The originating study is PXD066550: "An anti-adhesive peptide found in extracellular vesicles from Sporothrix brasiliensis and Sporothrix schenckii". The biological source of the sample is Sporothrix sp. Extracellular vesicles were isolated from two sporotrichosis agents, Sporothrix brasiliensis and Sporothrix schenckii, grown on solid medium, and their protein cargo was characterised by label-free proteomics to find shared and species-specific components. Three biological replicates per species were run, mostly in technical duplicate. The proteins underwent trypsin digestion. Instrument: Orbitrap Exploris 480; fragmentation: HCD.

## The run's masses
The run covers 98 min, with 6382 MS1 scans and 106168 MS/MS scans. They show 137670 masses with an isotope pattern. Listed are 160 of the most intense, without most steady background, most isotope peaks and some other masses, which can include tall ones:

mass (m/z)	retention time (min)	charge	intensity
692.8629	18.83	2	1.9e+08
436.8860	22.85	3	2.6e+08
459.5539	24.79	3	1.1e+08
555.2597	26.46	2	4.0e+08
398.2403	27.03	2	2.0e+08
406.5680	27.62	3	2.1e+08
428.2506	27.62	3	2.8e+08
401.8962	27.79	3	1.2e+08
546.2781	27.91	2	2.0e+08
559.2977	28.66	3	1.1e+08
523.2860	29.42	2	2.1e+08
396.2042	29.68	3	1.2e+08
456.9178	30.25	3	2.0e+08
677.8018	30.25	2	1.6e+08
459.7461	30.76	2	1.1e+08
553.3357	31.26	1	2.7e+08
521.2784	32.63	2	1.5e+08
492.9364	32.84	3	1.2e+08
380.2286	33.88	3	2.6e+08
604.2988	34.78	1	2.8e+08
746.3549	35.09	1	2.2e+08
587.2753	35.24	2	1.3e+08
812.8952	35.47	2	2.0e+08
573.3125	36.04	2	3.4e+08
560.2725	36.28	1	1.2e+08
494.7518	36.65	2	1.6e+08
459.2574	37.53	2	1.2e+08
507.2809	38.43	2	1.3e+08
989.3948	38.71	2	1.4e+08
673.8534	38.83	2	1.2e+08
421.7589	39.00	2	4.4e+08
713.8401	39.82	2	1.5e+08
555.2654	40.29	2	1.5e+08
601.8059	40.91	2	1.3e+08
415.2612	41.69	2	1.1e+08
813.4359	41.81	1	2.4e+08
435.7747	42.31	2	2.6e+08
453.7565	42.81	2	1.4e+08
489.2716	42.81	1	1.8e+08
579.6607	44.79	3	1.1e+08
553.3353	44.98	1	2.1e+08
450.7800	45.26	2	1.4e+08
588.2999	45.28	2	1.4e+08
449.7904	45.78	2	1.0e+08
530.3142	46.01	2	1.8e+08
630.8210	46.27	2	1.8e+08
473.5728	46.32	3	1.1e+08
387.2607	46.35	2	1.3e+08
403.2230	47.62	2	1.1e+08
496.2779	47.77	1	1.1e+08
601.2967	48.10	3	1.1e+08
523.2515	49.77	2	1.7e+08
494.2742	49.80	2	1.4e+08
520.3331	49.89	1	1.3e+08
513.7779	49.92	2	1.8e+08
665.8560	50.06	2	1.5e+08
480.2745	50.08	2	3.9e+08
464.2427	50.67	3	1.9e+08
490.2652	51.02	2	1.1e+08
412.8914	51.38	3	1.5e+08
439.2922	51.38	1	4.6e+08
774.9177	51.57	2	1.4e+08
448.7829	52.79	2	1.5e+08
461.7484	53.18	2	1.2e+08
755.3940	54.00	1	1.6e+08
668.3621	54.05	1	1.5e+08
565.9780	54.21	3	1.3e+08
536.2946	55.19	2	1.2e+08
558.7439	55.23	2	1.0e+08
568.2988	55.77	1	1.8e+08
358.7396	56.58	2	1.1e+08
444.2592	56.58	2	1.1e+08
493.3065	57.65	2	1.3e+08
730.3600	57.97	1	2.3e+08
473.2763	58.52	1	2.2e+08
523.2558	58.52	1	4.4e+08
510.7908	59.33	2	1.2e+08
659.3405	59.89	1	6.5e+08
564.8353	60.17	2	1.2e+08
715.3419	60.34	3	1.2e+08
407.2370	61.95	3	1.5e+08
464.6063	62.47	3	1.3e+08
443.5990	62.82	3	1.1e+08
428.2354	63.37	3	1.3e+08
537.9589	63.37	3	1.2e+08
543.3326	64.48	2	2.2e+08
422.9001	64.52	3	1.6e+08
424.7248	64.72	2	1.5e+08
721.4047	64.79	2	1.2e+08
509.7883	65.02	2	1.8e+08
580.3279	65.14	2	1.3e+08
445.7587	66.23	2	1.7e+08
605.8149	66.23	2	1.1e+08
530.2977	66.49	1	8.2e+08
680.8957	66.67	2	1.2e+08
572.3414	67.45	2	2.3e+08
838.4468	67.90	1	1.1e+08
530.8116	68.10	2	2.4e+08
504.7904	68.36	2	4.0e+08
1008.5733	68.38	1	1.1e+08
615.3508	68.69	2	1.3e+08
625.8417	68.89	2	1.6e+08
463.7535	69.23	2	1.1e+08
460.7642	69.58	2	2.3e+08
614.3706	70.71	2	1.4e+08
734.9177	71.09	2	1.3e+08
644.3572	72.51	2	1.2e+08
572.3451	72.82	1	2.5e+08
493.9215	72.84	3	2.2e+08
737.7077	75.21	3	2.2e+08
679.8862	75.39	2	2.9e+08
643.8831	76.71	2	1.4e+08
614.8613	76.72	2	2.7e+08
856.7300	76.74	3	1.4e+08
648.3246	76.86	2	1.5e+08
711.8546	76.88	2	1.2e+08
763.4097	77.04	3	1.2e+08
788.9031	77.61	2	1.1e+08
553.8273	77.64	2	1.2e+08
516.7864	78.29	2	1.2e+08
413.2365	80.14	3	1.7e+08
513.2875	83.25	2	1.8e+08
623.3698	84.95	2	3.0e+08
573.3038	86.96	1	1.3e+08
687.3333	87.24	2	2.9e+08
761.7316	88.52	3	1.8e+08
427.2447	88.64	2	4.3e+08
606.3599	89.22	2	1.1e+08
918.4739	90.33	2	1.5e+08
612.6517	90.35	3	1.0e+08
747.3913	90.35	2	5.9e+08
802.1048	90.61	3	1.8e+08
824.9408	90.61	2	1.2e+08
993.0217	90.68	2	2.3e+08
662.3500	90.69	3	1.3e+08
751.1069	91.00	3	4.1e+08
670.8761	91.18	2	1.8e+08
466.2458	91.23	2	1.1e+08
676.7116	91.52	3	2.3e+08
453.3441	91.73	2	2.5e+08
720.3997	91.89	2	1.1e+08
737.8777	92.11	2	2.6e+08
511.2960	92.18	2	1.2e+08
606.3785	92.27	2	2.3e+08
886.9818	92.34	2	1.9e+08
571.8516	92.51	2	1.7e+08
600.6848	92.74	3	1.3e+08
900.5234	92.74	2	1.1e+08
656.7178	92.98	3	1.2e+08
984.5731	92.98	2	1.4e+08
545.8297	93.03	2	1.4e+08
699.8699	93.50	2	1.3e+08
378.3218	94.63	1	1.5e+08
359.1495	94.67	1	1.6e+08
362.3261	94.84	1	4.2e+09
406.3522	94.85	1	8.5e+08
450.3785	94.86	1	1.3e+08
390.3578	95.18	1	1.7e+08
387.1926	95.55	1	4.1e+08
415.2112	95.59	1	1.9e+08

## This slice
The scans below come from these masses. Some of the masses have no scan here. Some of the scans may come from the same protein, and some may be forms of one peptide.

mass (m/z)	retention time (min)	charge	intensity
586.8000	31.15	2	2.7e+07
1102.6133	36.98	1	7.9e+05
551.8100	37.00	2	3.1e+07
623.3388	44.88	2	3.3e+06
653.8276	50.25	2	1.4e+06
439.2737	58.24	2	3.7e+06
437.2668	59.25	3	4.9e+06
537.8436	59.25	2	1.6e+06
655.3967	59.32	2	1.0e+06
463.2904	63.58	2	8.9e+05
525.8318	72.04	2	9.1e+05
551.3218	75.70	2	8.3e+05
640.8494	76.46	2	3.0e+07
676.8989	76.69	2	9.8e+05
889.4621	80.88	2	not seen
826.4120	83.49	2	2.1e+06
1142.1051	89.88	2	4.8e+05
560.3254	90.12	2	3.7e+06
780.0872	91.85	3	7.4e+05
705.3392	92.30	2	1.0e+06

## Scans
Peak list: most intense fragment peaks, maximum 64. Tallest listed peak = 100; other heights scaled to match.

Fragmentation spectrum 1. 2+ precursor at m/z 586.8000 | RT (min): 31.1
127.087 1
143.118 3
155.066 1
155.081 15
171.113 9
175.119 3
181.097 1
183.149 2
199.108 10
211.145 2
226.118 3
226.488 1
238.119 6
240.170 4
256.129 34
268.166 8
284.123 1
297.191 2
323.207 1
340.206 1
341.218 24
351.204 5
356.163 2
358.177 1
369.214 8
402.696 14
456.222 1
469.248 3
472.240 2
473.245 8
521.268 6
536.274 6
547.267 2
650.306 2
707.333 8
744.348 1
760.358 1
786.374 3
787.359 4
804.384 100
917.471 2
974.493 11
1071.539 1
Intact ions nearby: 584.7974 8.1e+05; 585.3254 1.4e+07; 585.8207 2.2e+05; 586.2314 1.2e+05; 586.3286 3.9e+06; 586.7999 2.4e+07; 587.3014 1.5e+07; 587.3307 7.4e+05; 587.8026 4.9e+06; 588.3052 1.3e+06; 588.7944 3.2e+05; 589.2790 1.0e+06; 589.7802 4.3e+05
Matches: {"TPGLPGEGTTSR": "very high, 99%"}
Source protein: Mitochondrial phosphate carrier protein (MIR1_2, A0ABP0CL99, Sporothrix eucalyptigena)
Peak annotations:
175.119 → y1
521.268 → y5
650.306 → y6
707.333 → y7
804.384 → y8
402.696 → y8^2+
917.471 → y9
974.493 → y10
1071.539 → y11
536.274 → y11^2+
199.108 → b2
256.129 → b3
369.214 → b4
786.374 → y8-18
787.359 → y8-17
181.097 → b2-18
238.119 → b3-18
351.204 → b4-18
171.113 → a2
341.218 → a4
127.087 → int(PG-28)
155.081 → int(PG)
183.149 → int(LP-28)
211.145 → int(LP)
268.166 → int(PGL)
284.123 → int(PGE)

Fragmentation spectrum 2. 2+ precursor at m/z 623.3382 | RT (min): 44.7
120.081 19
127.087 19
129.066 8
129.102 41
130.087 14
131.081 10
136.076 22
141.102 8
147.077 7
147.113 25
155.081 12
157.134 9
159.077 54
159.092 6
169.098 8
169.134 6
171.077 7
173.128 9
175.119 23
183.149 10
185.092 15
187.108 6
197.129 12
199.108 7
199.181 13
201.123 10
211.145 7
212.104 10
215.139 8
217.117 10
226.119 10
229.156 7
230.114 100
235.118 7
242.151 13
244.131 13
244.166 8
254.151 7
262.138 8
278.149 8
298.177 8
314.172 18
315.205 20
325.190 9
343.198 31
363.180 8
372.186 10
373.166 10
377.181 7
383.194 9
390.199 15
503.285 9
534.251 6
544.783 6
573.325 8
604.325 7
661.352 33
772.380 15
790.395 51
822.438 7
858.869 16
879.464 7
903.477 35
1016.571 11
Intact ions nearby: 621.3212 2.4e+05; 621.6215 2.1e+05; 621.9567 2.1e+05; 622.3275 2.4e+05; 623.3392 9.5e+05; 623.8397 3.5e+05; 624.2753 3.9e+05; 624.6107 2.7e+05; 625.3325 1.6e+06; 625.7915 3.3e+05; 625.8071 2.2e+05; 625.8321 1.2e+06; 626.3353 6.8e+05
Matches: {"TGALIEGTIQDK": "very high, 99%"}
Source protein: Protein HMF1 (SEPCBS57363_002139, A0ABP0DE77, Sporothrix epigloea)
Peak annotations:
147.113 → y1
262.138 → y2
390.199 → y3
503.285 → y4
604.325 → y5
661.352 → y6
790.395 → y7
903.477 → y8
1016.571 → y9
159.077 → b2
230.114 → b3
343.198 → b4
129.102 → y1-18
130.087 → y1-17
244.131 → y2-18
372.186 → y3-18
772.380 → y7-18
212.104 → b3-18
325.190 → b4-18
131.081 → a2
315.205 → a4
129.066 → int(GA)
197.129 → int(TI-18)
215.139 → int(TI)
242.151 → int(IQ)

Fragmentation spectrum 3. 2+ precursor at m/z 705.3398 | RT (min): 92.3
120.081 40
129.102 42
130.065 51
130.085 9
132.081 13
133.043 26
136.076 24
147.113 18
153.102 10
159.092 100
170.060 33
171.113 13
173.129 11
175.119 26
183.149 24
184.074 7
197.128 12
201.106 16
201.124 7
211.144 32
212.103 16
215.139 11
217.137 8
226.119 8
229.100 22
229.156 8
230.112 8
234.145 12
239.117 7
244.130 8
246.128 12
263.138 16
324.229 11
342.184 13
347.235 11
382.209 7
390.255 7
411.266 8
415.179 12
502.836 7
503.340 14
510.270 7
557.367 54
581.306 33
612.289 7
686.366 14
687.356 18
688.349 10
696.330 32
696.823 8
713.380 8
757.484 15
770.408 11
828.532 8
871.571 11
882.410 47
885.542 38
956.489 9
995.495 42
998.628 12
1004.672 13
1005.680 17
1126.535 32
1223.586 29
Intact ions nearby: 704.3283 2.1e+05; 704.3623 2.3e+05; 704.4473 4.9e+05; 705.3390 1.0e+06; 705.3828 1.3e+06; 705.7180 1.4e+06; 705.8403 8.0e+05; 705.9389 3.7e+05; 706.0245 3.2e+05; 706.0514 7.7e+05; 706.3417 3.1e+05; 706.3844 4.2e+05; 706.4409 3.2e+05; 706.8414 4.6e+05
Matches: {"WPMLWDAYTAR": "very high, 99%"}
Source protein: Transcription initiation at TATA-containing promoter protein (BDF1, A0ABP0BKR8, Sporothrix eucalyptigena)
Peak annotations:
175.119 → y1
510.270 → y4
581.306 → y5
696.330 → y6
882.410 → y7
995.495 → y8
1126.535 → y9
1223.586 → y10
415.179 → b3
696.823 → prec-17^2+
342.184 → int(PML)
136.076 → imm Y
159.092 → imm W

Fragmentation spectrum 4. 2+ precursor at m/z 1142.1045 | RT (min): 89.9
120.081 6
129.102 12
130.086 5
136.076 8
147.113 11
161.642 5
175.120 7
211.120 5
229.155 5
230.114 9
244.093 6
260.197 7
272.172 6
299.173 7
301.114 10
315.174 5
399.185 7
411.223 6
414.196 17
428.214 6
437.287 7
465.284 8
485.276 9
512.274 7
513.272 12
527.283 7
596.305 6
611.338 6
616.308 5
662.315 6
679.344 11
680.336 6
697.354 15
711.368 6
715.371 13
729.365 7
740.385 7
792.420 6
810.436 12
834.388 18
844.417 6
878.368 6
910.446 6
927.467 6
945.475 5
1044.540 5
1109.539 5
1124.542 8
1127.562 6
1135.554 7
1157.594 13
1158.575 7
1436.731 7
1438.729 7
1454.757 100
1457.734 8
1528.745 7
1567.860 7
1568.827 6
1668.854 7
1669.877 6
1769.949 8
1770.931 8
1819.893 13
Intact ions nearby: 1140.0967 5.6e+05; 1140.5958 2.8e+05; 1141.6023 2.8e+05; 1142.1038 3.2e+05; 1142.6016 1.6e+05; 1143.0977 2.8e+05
Matches: {"LGQDVTTIPTVGFNVETVTYK isolated at M+1": "very high, 98%"}
Source protein: ADP-ribosylation factor, Arf Arf6 (ARF6, A0ABP0CPQ7, Sporothrix eucalyptigena)
Peak annotations:
147.113 → y1
411.223 → y3
611.338 → y5
740.385 → y6
1157.594 → y10
679.344 → y12^2+
1454.757 → y13
1567.860 → y14
1668.854 → y15
1769.949 → y16
299.173 → b3
414.196 → b4
513.272 → b5
715.371 → b7
129.102 → y1-18
130.086 → y1-17
1436.731 → y13-18
596.305 → b6-18
697.354 → b7-18
810.436 → b8-18
485.276 → a5
244.093 → int(QD)
301.114 → int(GQD)
616.308 → int(PTVGFN)
120.081 → imm F
136.076 → imm Y

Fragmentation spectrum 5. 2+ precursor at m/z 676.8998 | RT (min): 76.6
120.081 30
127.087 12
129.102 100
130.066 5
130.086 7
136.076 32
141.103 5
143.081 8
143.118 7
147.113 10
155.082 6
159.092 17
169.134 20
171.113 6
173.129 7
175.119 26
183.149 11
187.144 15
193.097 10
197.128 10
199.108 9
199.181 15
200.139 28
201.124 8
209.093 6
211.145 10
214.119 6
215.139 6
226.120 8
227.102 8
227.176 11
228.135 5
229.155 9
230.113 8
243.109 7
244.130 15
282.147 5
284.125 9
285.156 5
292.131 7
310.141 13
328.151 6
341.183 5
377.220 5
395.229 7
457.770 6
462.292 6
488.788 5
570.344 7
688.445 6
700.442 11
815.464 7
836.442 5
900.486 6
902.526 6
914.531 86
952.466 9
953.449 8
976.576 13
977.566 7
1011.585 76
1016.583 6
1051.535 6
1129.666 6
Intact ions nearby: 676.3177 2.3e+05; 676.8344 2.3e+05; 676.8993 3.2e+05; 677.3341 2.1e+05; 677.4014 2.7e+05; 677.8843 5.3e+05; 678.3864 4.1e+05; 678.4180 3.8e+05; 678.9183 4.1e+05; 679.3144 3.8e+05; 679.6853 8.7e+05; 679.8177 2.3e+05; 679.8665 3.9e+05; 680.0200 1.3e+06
Matches: {"[+43.0058]-VAKPVDIGLLER": "high, 85%"}
Source protein: Transcription initiation at TATA-containing promoter protein (BDF1, A0ABP0BKR8, Sporothrix eucalyptigena)
Peak annotations:
175.119 → y1
700.442 → y6
815.464 → y7
914.531 → y8
457.770 → y8^2+
1011.585 → y9
570.344 → y10^2+
143.081 → b1
214.119 → b2

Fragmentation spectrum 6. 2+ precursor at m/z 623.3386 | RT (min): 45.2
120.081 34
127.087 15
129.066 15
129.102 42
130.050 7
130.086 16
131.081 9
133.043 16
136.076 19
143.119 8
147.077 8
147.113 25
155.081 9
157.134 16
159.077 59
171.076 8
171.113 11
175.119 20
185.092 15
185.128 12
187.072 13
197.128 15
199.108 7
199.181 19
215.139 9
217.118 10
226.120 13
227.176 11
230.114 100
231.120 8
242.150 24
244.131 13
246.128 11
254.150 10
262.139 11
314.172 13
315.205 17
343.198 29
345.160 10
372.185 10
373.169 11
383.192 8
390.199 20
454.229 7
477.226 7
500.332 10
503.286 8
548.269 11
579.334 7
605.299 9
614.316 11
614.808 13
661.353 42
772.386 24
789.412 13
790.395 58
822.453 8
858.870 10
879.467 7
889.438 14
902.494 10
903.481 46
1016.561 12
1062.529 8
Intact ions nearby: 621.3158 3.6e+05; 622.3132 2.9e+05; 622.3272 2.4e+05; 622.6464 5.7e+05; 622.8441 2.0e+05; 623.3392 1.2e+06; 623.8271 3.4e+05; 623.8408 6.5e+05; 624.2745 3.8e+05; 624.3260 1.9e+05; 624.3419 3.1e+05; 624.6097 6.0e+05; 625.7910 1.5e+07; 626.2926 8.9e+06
Same precursor as scan 2. The peaks in common include scan 2's y1, y2, y3, y4, y6, y7, y8 and y9.
Matches: {"TGALIEGTIQDK": "very high, 99%"}
Source protein: Protein HMF1 (SEPCBS57363_002139, A0ABP0DE77, Sporothrix epigloea)
Peak annotations:
147.113 → y1
262.139 → y2
390.199 → y3
503.286 → y4
661.353 → y6
790.395 → y7
903.481 → y8
1016.561 → y9
159.077 → b2
230.114 → b3
343.198 → b4
129.102 → y1-18
130.086 → y1-17
244.131 → y2-18
372.185 → y3-18
373.169 → y3-17
772.386 → y7-18
131.081 → a2
315.205 → a4
129.066 → int(GA)
187.072 → int(EG)
197.128 → int(TI-18)
199.181 → int(LI-28)
215.139 → int(TI)
227.176 → int(LI)
242.150 → int(IQ)
Looks chimeric with: IAC[+57.0215]IQLASGADK/2 at m/z 623.83, with b2 185.128, b3 345.160, y6 548.269, y8 789.412, y9 902.494, y10 1062.529

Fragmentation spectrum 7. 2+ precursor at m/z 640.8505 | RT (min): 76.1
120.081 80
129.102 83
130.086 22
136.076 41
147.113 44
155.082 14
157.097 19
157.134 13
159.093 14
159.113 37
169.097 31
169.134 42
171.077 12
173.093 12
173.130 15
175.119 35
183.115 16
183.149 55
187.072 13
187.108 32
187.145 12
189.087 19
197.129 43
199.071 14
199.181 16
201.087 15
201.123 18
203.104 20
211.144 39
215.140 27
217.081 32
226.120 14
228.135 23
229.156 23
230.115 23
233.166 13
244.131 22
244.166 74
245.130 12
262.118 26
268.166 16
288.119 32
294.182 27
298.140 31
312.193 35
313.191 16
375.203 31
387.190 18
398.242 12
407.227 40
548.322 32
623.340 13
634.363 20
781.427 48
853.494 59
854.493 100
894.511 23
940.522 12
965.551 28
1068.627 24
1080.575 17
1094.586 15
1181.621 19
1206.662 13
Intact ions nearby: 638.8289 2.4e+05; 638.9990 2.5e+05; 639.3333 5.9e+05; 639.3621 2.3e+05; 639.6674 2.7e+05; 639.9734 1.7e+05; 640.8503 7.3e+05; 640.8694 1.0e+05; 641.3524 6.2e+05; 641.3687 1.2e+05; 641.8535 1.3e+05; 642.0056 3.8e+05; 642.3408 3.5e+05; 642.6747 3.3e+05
Matches: {"VSEAIFNIYPK": "very high, 99%"}
Source protein: Mitochondrial phosphate carrier protein (MIR1_2, A0ABP0CL99, Sporothrix eucalyptigena)
Peak annotations:
147.113 → y1
244.166 → y2
407.227 → y3
634.363 → y5
781.427 → y6
894.511 → y7
965.551 → y8
1094.586 → y9
1181.621 → y10
187.108 → b2
387.190 → b4
129.102 → y1-18
130.086 → y1-17
169.097 → b2-18
298.140 → b3-18
159.113 → a2
288.119 → int(SEA)
375.203 → int(IFN)
120.081 → imm F
136.076 → imm Y

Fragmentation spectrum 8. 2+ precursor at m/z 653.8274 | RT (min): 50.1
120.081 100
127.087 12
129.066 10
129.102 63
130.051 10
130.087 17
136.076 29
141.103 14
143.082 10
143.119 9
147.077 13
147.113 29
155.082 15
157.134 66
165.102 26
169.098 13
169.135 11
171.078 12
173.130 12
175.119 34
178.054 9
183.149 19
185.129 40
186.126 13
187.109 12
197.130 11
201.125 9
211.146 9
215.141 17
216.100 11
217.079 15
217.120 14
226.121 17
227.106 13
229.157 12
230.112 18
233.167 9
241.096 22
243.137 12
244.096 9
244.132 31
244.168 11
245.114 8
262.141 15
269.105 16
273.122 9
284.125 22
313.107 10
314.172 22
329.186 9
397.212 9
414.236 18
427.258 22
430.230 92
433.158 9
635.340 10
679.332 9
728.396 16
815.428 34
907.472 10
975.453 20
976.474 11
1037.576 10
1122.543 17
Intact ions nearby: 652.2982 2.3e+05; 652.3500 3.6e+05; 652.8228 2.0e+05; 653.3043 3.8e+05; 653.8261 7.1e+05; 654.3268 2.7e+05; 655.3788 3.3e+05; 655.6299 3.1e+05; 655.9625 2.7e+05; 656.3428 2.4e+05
Matches: {"AIFC[+57.0215]SGQIPADK": "very high, 99%"}
Source protein: Protein HMF1 (SEPCBS57363_002139, A0ABP0DE77, Sporothrix epigloea)
Peak annotations:
147.113 → y1
262.141 → y2
430.230 → y4
728.396 → y7
815.428 → y8
975.453 → y9
185.129 → b2
129.102 → y1-18
130.087 → y1-17
244.132 → y2-18
245.114 → y2-17
157.134 → a2
273.122 → int(SGQ)
284.125 → int(PAD)
397.212 → int(IPAD)
120.081 → imm F

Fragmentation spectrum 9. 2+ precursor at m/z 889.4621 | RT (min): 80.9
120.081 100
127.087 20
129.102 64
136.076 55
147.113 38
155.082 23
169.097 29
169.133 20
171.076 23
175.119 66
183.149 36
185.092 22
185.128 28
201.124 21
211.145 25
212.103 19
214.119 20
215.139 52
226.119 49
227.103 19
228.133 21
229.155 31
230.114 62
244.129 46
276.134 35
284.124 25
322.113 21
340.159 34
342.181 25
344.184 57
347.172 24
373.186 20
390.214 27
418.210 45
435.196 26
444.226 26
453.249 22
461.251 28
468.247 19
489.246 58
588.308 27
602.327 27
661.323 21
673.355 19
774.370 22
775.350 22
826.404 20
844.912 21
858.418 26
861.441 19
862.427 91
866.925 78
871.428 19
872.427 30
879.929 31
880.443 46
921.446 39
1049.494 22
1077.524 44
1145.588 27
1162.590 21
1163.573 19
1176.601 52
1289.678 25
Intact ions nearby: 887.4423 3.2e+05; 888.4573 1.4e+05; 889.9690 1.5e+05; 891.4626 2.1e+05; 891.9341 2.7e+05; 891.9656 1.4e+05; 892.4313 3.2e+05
Matches: {"AGFAAALVSQPADTMLSK": "low, 45%", "AGFAAAIVSQPADTMLSK": "low, 45%"}
Source protein: Mitochondrial phosphate carrier protein (MIR1_2, A0ABP0CL99, Sporothrix eucalyptigena)
Peak annotations, assuming the first:
147.113 → y1
862.427 → y8
1077.524 → y10
1176.601 → y11
1289.678 → y12
276.134 → b3
347.172 → b4
418.210 → b5
489.246 → b6
602.327 → b7
129.102 → y1-18
390.214 → a5
461.251 → a6
214.119 → int(AAA)
284.124 → int(PAD)
120.081 → imm F

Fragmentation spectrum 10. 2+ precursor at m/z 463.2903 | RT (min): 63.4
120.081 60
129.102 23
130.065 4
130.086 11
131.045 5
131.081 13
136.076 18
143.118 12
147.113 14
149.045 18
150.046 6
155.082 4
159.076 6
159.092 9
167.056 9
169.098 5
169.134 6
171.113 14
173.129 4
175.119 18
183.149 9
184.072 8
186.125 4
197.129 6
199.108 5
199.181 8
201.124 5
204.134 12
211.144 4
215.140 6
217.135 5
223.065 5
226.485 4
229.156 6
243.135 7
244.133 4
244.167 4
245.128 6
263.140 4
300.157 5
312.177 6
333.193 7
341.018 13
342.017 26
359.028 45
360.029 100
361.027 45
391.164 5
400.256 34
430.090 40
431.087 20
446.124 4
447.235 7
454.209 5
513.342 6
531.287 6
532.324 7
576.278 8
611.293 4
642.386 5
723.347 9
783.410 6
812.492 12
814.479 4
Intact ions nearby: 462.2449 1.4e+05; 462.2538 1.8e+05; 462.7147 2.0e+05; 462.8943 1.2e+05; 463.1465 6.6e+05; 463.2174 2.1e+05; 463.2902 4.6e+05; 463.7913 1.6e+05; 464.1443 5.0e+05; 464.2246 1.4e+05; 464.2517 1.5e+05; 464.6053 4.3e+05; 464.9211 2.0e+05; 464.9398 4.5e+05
Matches: {"LGLEIPVGK": "very high, 99%"}
Source protein: phosphoribosylformylglycinamidine synthase (ADE6, A0ABP0C753, Sporothrix eucalyptigena)
Peak annotations:
147.113 → y1
204.134 → y2
400.256 → y4
513.342 → y5
642.386 → y6
812.492 → y8
171.113 → b2
129.102 → y1-18
130.086 → y1-17
186.125 → y2-18
143.118 → a2

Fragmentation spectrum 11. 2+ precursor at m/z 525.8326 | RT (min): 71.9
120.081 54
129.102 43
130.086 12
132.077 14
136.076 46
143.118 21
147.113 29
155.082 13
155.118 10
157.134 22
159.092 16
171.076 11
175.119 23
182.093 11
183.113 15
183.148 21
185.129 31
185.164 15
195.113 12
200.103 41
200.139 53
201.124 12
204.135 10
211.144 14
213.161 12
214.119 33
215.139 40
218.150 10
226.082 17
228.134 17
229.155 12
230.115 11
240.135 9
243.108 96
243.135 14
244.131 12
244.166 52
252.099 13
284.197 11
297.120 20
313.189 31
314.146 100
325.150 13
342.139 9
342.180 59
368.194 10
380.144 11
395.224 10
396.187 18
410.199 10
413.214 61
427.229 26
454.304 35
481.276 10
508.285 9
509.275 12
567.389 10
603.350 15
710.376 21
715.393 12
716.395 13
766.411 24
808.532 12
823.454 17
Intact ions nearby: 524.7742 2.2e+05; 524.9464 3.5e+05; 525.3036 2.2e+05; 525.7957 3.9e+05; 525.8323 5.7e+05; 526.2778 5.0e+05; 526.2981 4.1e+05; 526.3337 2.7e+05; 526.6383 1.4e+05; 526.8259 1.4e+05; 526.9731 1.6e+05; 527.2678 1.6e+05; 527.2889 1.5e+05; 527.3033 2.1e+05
Matches: {"LEQLLPLPK": "high, 90%"}
Source protein: phosphoribosylformylglycinamidine synthase (ADE6, A0ABP0C753, Sporothrix eucalyptigena)
Peak annotations:
147.113 → y1
244.166 → y2
454.304 → y4
567.389 → y5
284.197 → y5^2+
808.532 → y7
243.135 → b2
129.102 → y1-18
130.086 → y1-17
215.139 → a2

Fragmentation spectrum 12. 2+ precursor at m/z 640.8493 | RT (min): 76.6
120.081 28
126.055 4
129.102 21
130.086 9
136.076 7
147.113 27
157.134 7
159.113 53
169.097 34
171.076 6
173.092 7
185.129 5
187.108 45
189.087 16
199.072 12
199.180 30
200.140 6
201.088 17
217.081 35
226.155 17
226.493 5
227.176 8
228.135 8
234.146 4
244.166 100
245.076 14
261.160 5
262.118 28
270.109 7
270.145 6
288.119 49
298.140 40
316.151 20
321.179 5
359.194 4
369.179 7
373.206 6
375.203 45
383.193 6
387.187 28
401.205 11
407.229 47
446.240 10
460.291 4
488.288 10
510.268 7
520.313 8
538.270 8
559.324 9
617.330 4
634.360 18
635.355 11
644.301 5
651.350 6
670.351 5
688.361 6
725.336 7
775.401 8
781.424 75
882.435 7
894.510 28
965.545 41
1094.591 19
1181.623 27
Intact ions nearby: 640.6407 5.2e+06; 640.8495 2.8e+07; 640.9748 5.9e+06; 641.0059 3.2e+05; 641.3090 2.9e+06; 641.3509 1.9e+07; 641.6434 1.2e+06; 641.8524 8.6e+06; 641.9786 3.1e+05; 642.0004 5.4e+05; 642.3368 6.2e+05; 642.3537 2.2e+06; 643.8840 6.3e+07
Same precursor as scan 7. Shared peaks include that scan's y2, y3, y5, y6, y7, y8, y9 and y10.
Matches: {"VSEAIFNIYPK": "very high, 99%"}
Source protein: Mitochondrial phosphate carrier protein (MIR1_2, A0ABP0CL99, Sporothrix eucalyptigena)
Peak annotations:
147.113 → y1
244.166 → y2
407.229 → y3
520.313 → y4
634.360 → y5
781.424 → y6
894.510 → y7
965.545 → y8
1094.591 → y9
1181.623 → y10
187.108 → b2
316.151 → b3
387.187 → b4
129.102 → y1-18
130.086 → y1-17
226.155 → y2-18
617.330 → y5-17
169.097 → b2-18
298.140 → b3-18
369.179 → b4-18
159.113 → a2
359.194 → a4
157.134 → int(AI-28)
173.092 → int(EA-28)
185.129 → int(AI)
189.087 → int(SE-28)
199.072 → int(SE-18)
200.140 → int(NI-28)
201.088 → int(EA)
217.081 → int(SE)
228.135 → int(NI)
261.160 → int(IF)
262.118 → int(FN)
270.109 → int(SEA-18)
288.119 → int(SEA)
375.203 → int(IFN)
401.205 → int(SEAI)
446.240 → int(AIFN)
488.288 → int(IFNI)
538.270 → int(FNIY)
120.081 → imm F
136.076 → imm Y

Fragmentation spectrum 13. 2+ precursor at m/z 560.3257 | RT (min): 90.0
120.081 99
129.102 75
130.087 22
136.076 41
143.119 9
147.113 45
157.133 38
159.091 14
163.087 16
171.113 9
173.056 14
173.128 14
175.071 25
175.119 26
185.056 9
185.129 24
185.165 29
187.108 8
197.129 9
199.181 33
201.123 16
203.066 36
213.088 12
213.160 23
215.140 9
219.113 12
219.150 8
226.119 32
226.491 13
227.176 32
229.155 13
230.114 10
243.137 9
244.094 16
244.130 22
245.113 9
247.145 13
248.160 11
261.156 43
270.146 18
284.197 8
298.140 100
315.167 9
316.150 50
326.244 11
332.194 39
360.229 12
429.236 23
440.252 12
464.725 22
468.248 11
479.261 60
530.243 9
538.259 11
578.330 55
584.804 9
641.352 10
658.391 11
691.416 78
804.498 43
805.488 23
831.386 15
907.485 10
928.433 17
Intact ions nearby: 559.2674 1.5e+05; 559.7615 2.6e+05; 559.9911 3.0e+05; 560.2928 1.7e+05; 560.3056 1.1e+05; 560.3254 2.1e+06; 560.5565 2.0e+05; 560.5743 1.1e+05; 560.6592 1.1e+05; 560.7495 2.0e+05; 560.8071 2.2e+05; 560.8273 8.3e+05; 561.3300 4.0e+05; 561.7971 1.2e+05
Matches: {"DSLLLVFANK": "very high, 99%"}
Source protein: ADP-ribosylation factor, Arf Arf6 (ARF6, A0ABP0CPQ7, Sporothrix eucalyptigena)
Peak annotations:
147.113 → y1
261.156 → y2
332.194 → y3
479.261 → y4
578.330 → y5
691.416 → y6
804.498 → y7
203.066 → b2
316.150 → b3
429.236 → b4
129.102 → y1-18
130.087 → y1-17
244.130 → y2-17
315.167 → y3-17
185.056 → b2-18
298.140 → b3-18
175.071 → a2
173.128 → int(SL-28)
185.165 → int(LV-28)
199.181 → int(LL-28)
201.123 → int(SL)
213.160 → int(LV)
219.113 → int(FA)
219.150 → int(VF-28)
227.176 → int(LL)
247.145 → int(VF)
326.244 → int(LLV)
360.229 → int(LVF)
120.081 → imm F

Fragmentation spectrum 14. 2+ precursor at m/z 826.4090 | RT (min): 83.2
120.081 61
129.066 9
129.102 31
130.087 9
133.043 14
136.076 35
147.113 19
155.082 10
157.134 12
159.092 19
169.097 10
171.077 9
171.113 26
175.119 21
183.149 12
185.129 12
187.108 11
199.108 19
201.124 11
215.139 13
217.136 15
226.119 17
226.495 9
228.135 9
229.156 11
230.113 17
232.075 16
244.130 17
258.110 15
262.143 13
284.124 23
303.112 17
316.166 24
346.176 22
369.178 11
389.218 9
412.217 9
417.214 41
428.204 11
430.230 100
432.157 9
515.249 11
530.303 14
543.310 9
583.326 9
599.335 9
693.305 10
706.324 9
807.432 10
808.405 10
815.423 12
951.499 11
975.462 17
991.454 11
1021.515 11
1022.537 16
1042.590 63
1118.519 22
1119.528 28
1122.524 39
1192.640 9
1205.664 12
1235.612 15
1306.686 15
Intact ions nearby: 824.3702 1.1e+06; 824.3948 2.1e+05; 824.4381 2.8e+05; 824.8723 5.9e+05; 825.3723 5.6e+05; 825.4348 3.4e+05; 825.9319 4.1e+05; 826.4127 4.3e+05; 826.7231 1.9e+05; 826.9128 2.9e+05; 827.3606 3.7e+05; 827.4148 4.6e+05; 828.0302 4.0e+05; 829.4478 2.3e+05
Against scan 8, this peptide measures about 345.16 Da heavier. Shared peaks include scan 8's y1, y2, y4, y8 and y9. Shifted by that mass: scan 8's b2 to 530.303 (b5 here).
Matches: {"TPFAIFC[+57.0215]SGQIPADK": "very high, 99%"}
Source protein: Protein HMF1 (SEPCBS57363_002139, A0ABP0DE77, Sporothrix epigloea)
Peak annotations:
147.113 → y1
262.143 → y2
430.230 → y4
543.310 → y5
815.423 → y8
975.462 → y9
1122.524 → y10
1235.612 → y11
199.108 → b2
346.176 → b3
417.214 → b4
530.303 → b5
129.102 → y1-18
130.087 → y1-17
244.130 → y2-18
412.217 → y4-18
171.113 → a2
389.218 → a4
284.124 → int(PAD)
316.166 → int(PFA)
120.081 → imm F
133.043 → imm C(cam)

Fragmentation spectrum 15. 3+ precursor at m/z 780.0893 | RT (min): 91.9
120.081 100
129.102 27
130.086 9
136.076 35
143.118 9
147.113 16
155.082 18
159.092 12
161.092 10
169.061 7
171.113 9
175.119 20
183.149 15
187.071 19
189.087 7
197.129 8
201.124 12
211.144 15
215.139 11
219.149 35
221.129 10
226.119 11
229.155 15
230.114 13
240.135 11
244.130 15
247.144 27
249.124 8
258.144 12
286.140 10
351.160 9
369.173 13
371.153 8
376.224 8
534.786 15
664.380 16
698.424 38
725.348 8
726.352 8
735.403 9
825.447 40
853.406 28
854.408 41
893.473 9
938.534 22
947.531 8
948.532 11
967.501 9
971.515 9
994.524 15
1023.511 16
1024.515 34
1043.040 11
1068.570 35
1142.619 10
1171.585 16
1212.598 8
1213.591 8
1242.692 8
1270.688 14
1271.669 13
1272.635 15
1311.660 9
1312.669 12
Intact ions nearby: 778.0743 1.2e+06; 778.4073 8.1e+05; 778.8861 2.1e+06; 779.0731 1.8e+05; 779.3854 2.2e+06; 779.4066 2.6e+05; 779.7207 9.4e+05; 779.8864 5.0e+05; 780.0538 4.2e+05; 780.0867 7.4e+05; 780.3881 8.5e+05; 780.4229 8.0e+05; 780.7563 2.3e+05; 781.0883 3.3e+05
Matches: {"RPLETVD[+14.0157]LFGQPGTDPVDVLR": "very low, 20%", "RPLE[+14.0157]TVDLFGQPGTDPVDVLR": "very low, 10%", "R[+14.0157]PLETVDLFGQPGTDPVDVLR": "very low, 5%"}
Source protein: phosphoribosylformylglycinamidine synthase (ADE6, A0ABP0C753, Sporothrix eucalyptigena), if the peptide is right
Peak annotations, assuming the first:
175.119 → y1
698.424 → y6
971.515 → y9
1068.570 → y10
534.786 → y10^2+
1043.040 → y19^2+
825.447 → b7
938.534 → b8
1142.619 → b10
1270.688 → b11
240.135 → b4-17^2+
967.501 → b18-18^2+
1242.692 → a11
120.081 → imm F

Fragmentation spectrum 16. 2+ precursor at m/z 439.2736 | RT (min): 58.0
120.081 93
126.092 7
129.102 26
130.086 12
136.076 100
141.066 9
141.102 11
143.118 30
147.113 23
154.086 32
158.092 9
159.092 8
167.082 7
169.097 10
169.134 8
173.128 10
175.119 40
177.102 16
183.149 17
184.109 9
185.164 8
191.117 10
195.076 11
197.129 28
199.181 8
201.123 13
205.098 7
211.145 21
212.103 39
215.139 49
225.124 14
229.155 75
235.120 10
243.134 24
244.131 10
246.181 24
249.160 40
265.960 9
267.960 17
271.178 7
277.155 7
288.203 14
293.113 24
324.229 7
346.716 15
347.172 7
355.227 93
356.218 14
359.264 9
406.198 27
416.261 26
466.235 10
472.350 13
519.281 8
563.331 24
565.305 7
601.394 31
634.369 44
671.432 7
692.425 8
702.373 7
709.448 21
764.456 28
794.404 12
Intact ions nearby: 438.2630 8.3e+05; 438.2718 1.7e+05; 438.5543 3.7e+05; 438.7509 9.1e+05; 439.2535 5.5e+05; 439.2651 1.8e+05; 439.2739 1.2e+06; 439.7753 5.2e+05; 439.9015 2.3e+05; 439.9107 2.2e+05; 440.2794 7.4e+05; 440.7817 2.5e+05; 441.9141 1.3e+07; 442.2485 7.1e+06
Matches: {"LYELIVK": "very high, 99%"}
Source protein: Transcription initiation at TATA-containing promoter protein (BDF1, A0ABP0BKR8, Sporothrix eucalyptigena)
Peak annotations:
147.113 → y1
246.181 → y2
359.264 → y3
472.350 → y4
601.394 → y5
764.456 → y6
277.155 → b2
406.198 → b3
519.281 → b4
129.102 → y1-18
130.086 → y1-17
229.155 → y2-17
249.160 → a2
356.218 → int(ELI)
136.076 → imm Y

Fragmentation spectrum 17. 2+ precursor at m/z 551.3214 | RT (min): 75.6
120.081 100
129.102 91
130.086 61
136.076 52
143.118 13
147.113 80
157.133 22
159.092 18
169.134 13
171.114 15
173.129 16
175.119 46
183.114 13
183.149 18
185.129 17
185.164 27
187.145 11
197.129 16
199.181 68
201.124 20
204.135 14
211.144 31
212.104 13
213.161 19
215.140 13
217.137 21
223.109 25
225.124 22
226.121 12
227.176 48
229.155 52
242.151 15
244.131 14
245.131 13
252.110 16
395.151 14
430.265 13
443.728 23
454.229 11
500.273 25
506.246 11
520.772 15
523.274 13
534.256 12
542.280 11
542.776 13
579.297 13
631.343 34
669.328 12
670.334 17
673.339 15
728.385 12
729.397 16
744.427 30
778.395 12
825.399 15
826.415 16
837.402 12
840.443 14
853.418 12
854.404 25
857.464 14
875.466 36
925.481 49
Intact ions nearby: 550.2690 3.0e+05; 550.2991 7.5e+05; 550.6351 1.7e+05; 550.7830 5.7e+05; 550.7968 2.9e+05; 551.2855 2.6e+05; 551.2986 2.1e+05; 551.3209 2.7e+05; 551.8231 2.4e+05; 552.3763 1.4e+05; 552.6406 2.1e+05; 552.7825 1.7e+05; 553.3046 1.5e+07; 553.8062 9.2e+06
Matches: {"LLMLGLDAAGK": "very high, 99%"}
Source protein: ADP-ribosylation factor, Arf Arf6 (ARF6, A0ABP0CPQ7, Sporothrix eucalyptigena)
Peak annotations:
147.113 → y1
204.135 → y2
631.343 → y7
744.427 → y8
875.466 → y9
227.176 → b2
129.102 → y1-18
130.086 → y1-17
857.464 → y9-18
199.181 → a2

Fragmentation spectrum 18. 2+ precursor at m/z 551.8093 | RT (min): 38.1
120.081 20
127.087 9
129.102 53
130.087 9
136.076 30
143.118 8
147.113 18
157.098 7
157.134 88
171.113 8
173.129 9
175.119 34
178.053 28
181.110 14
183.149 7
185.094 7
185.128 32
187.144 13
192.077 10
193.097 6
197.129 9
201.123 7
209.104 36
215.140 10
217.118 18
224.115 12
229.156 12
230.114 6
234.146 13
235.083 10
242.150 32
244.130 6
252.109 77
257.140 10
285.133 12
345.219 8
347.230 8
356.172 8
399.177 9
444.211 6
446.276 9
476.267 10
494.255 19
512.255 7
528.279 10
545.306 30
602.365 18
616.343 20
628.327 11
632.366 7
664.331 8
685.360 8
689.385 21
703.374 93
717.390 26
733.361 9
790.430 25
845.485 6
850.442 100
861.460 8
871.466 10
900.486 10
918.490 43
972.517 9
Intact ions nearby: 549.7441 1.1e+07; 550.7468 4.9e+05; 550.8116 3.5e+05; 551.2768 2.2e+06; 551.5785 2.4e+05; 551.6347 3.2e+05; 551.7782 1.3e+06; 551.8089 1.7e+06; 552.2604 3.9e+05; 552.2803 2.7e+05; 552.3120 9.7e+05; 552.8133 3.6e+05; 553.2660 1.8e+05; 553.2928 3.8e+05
Matches: {"ALGATGGVEISK": "very high, 99%"}
Source protein: Mitochondrial phosphate carrier protein (MIR1_2, A0ABP0CL99, Sporothrix eucalyptigena)
Peak annotations:
147.113 → y1
234.146 → y2
347.230 → y3
476.267 → y4
632.366 → y6
689.385 → y7
790.430 → y8
918.490 → y10
185.128 → b2
242.150 → b3
528.279 → b7
129.102 → y1-18
130.087 → y1-17
217.118 → y2-17
900.486 → y10-18
157.134 → a2
230.114 → int(GAT)

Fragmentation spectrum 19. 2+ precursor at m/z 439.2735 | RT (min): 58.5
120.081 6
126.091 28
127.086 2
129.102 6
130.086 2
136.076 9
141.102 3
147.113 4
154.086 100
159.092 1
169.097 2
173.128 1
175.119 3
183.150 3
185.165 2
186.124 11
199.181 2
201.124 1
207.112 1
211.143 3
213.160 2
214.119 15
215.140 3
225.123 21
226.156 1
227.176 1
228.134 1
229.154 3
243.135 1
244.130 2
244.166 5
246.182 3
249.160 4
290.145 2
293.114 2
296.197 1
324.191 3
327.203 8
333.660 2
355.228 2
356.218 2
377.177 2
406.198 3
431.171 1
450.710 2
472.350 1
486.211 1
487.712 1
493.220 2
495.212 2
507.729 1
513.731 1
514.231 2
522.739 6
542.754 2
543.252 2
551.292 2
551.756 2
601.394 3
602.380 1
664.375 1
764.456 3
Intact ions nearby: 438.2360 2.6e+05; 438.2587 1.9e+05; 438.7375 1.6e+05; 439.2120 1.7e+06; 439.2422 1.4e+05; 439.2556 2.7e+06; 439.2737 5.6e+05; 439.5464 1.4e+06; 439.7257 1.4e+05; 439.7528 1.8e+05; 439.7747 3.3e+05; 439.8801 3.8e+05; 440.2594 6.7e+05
The same precursor as scan 16. Shared peaks include that scan's b3, y1, y2, y4, y5 and y6.
Matches: {"LYELIVK": "high, 90%"}
Source protein: Transcription initiation at TATA-containing promoter protein (BDF1, A0ABP0BKR8, Sporothrix eucalyptigena)
Peak annotations:
147.113 → y1
246.182 → y2
472.350 → y4
601.394 → y5
764.456 → y6
406.198 → b3
129.102 → y1-18
130.086 → y1-17
229.154 → y2-17
249.160 → a2
136.076 → imm Y

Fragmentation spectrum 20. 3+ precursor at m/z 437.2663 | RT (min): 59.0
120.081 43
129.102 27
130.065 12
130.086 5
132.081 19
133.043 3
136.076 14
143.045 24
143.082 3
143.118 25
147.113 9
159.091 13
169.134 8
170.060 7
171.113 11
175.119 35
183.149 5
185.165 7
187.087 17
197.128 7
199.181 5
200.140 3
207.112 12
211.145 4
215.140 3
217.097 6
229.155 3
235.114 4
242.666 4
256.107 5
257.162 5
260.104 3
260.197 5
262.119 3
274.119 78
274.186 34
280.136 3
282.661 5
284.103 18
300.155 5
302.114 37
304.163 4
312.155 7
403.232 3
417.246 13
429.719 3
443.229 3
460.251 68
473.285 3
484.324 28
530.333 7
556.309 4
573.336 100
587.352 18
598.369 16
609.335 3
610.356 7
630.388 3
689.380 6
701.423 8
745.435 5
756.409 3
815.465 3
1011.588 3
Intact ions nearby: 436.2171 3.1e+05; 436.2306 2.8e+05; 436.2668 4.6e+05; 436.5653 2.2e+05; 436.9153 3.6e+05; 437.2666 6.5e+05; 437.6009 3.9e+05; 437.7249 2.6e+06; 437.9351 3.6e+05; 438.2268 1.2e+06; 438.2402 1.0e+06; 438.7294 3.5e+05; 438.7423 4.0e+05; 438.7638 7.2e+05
Compared with scan 5, the neutral mass is about 43.01 Da lighter. Shared peaks include scan 5's y1, y7 and y9. Shifted by that mass: that scan's b2 to 171.113.
Matches: {"VAKPVDIGLLER": "high, 90%"}
Source protein: Transcription initiation at TATA-containing promoter protein (BDF1, A0ABP0BKR8, Sporothrix eucalyptigena)
Peak annotations:
175.119 → y1
304.163 → y2
417.246 → y3
530.333 → y4
587.352 → y5
815.465 → y7
1011.588 → y9
171.113 → b2
610.356 → b6
143.118 → a2

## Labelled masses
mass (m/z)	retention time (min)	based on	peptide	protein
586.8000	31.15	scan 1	TPGLPGEGTTSR	Mitochondrial phosphate carrier protein (A0ABP0CL99)
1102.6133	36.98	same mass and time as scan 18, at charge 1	ALGATGGVEISK	Mitochondrial phosphate carrier protein (A0ABP0CL99)
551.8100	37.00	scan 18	ALGATGGVEISK	Mitochondrial phosphate carrier protein (A0ABP0CL99)
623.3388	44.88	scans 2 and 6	TGALIEGTIQDK	Protein HMF1 (A0ABP0DE77)
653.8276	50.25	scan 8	AIFC[+57.0215]SGQIPADK	Protein HMF1 (A0ABP0DE77)
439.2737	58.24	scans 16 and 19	LYELIVK	BDF1
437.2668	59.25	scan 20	VAKPVDIGLLER	BDF1
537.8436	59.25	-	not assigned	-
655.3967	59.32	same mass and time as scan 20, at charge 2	VAKPVDIGLLER	BDF1
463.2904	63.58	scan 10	LGLEIPVGK	ADE6
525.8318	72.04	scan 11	LEQLLPLPK	ADE6
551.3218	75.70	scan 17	LLMLGLDAAGK	ARF6
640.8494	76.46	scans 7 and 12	VSEAIFNIYPK	Mitochondrial phosphate carrier protein (A0ABP0CL99)
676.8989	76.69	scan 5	[+43.0058]-VAKPVDIGLLER	BDF1
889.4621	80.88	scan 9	AGFAAALVSQPADTMLSK (I or L uncertain)	Mitochondrial phosphate carrier protein (A0ABP0CL99)
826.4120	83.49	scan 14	TPFAIFC[+57.0215]SGQIPADK	Protein HMF1 (A0ABP0DE77)
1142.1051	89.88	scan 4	LGQDVTTIPTVGFNVETVTYK isolated at M+1	ARF6
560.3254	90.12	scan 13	DSLLLVFANK	ARF6
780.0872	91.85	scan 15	RPLETVD[+14.0157]LFGQPGTDPVDVLR (only a guess)	ADE6, if the peptide is right
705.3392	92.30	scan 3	WPMLWDAYTAR	BDF1

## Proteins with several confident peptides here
- Scans 1, 7, 9, 12 and 18: 4 peptides of Mitochondrial phosphate carrier protein (MIR1_2, A0ABP0CL99, Sporothrix eucalyptigena). These scans cover residues 201-211, 230-247, 251-262 and 303-314 of its 314 residues.
- Scans 2, 6, 8 and 14: 3 peptides of Protein HMF1 (SEPCBS57363_002139, A0ABP0DE77, Sporothrix epigloea). These scans cover residues 24-50 of its 124 residues.
- Scans 3, 5, 16, 19 and 20: 3 peptides of Transcription initiation at TATA-containing promoter protein (BDF1, A0ABP0BKR8, Sporothrix eucalyptigena). These scans cover residues 384-406 and 895-901 of its 988 residues.
- Scans 4, 13 and 17: 3 peptides of ADP-ribosylation factor, Arf Arf6 (ARF6, A0ABP0CPQ7, Sporothrix eucalyptigena). These scans cover residues 20-30, 39-59 and 118-127 of its 186 residues.
- Scans 10 and 11: 2 peptides of phosphoribosylformylglycinamidine synthase (ADE6, A0ABP0C753, Sporothrix eucalyptigena). These scans cover residues 61-69 and 828-836 of its 1393 residues. Scan 15 may belong here too.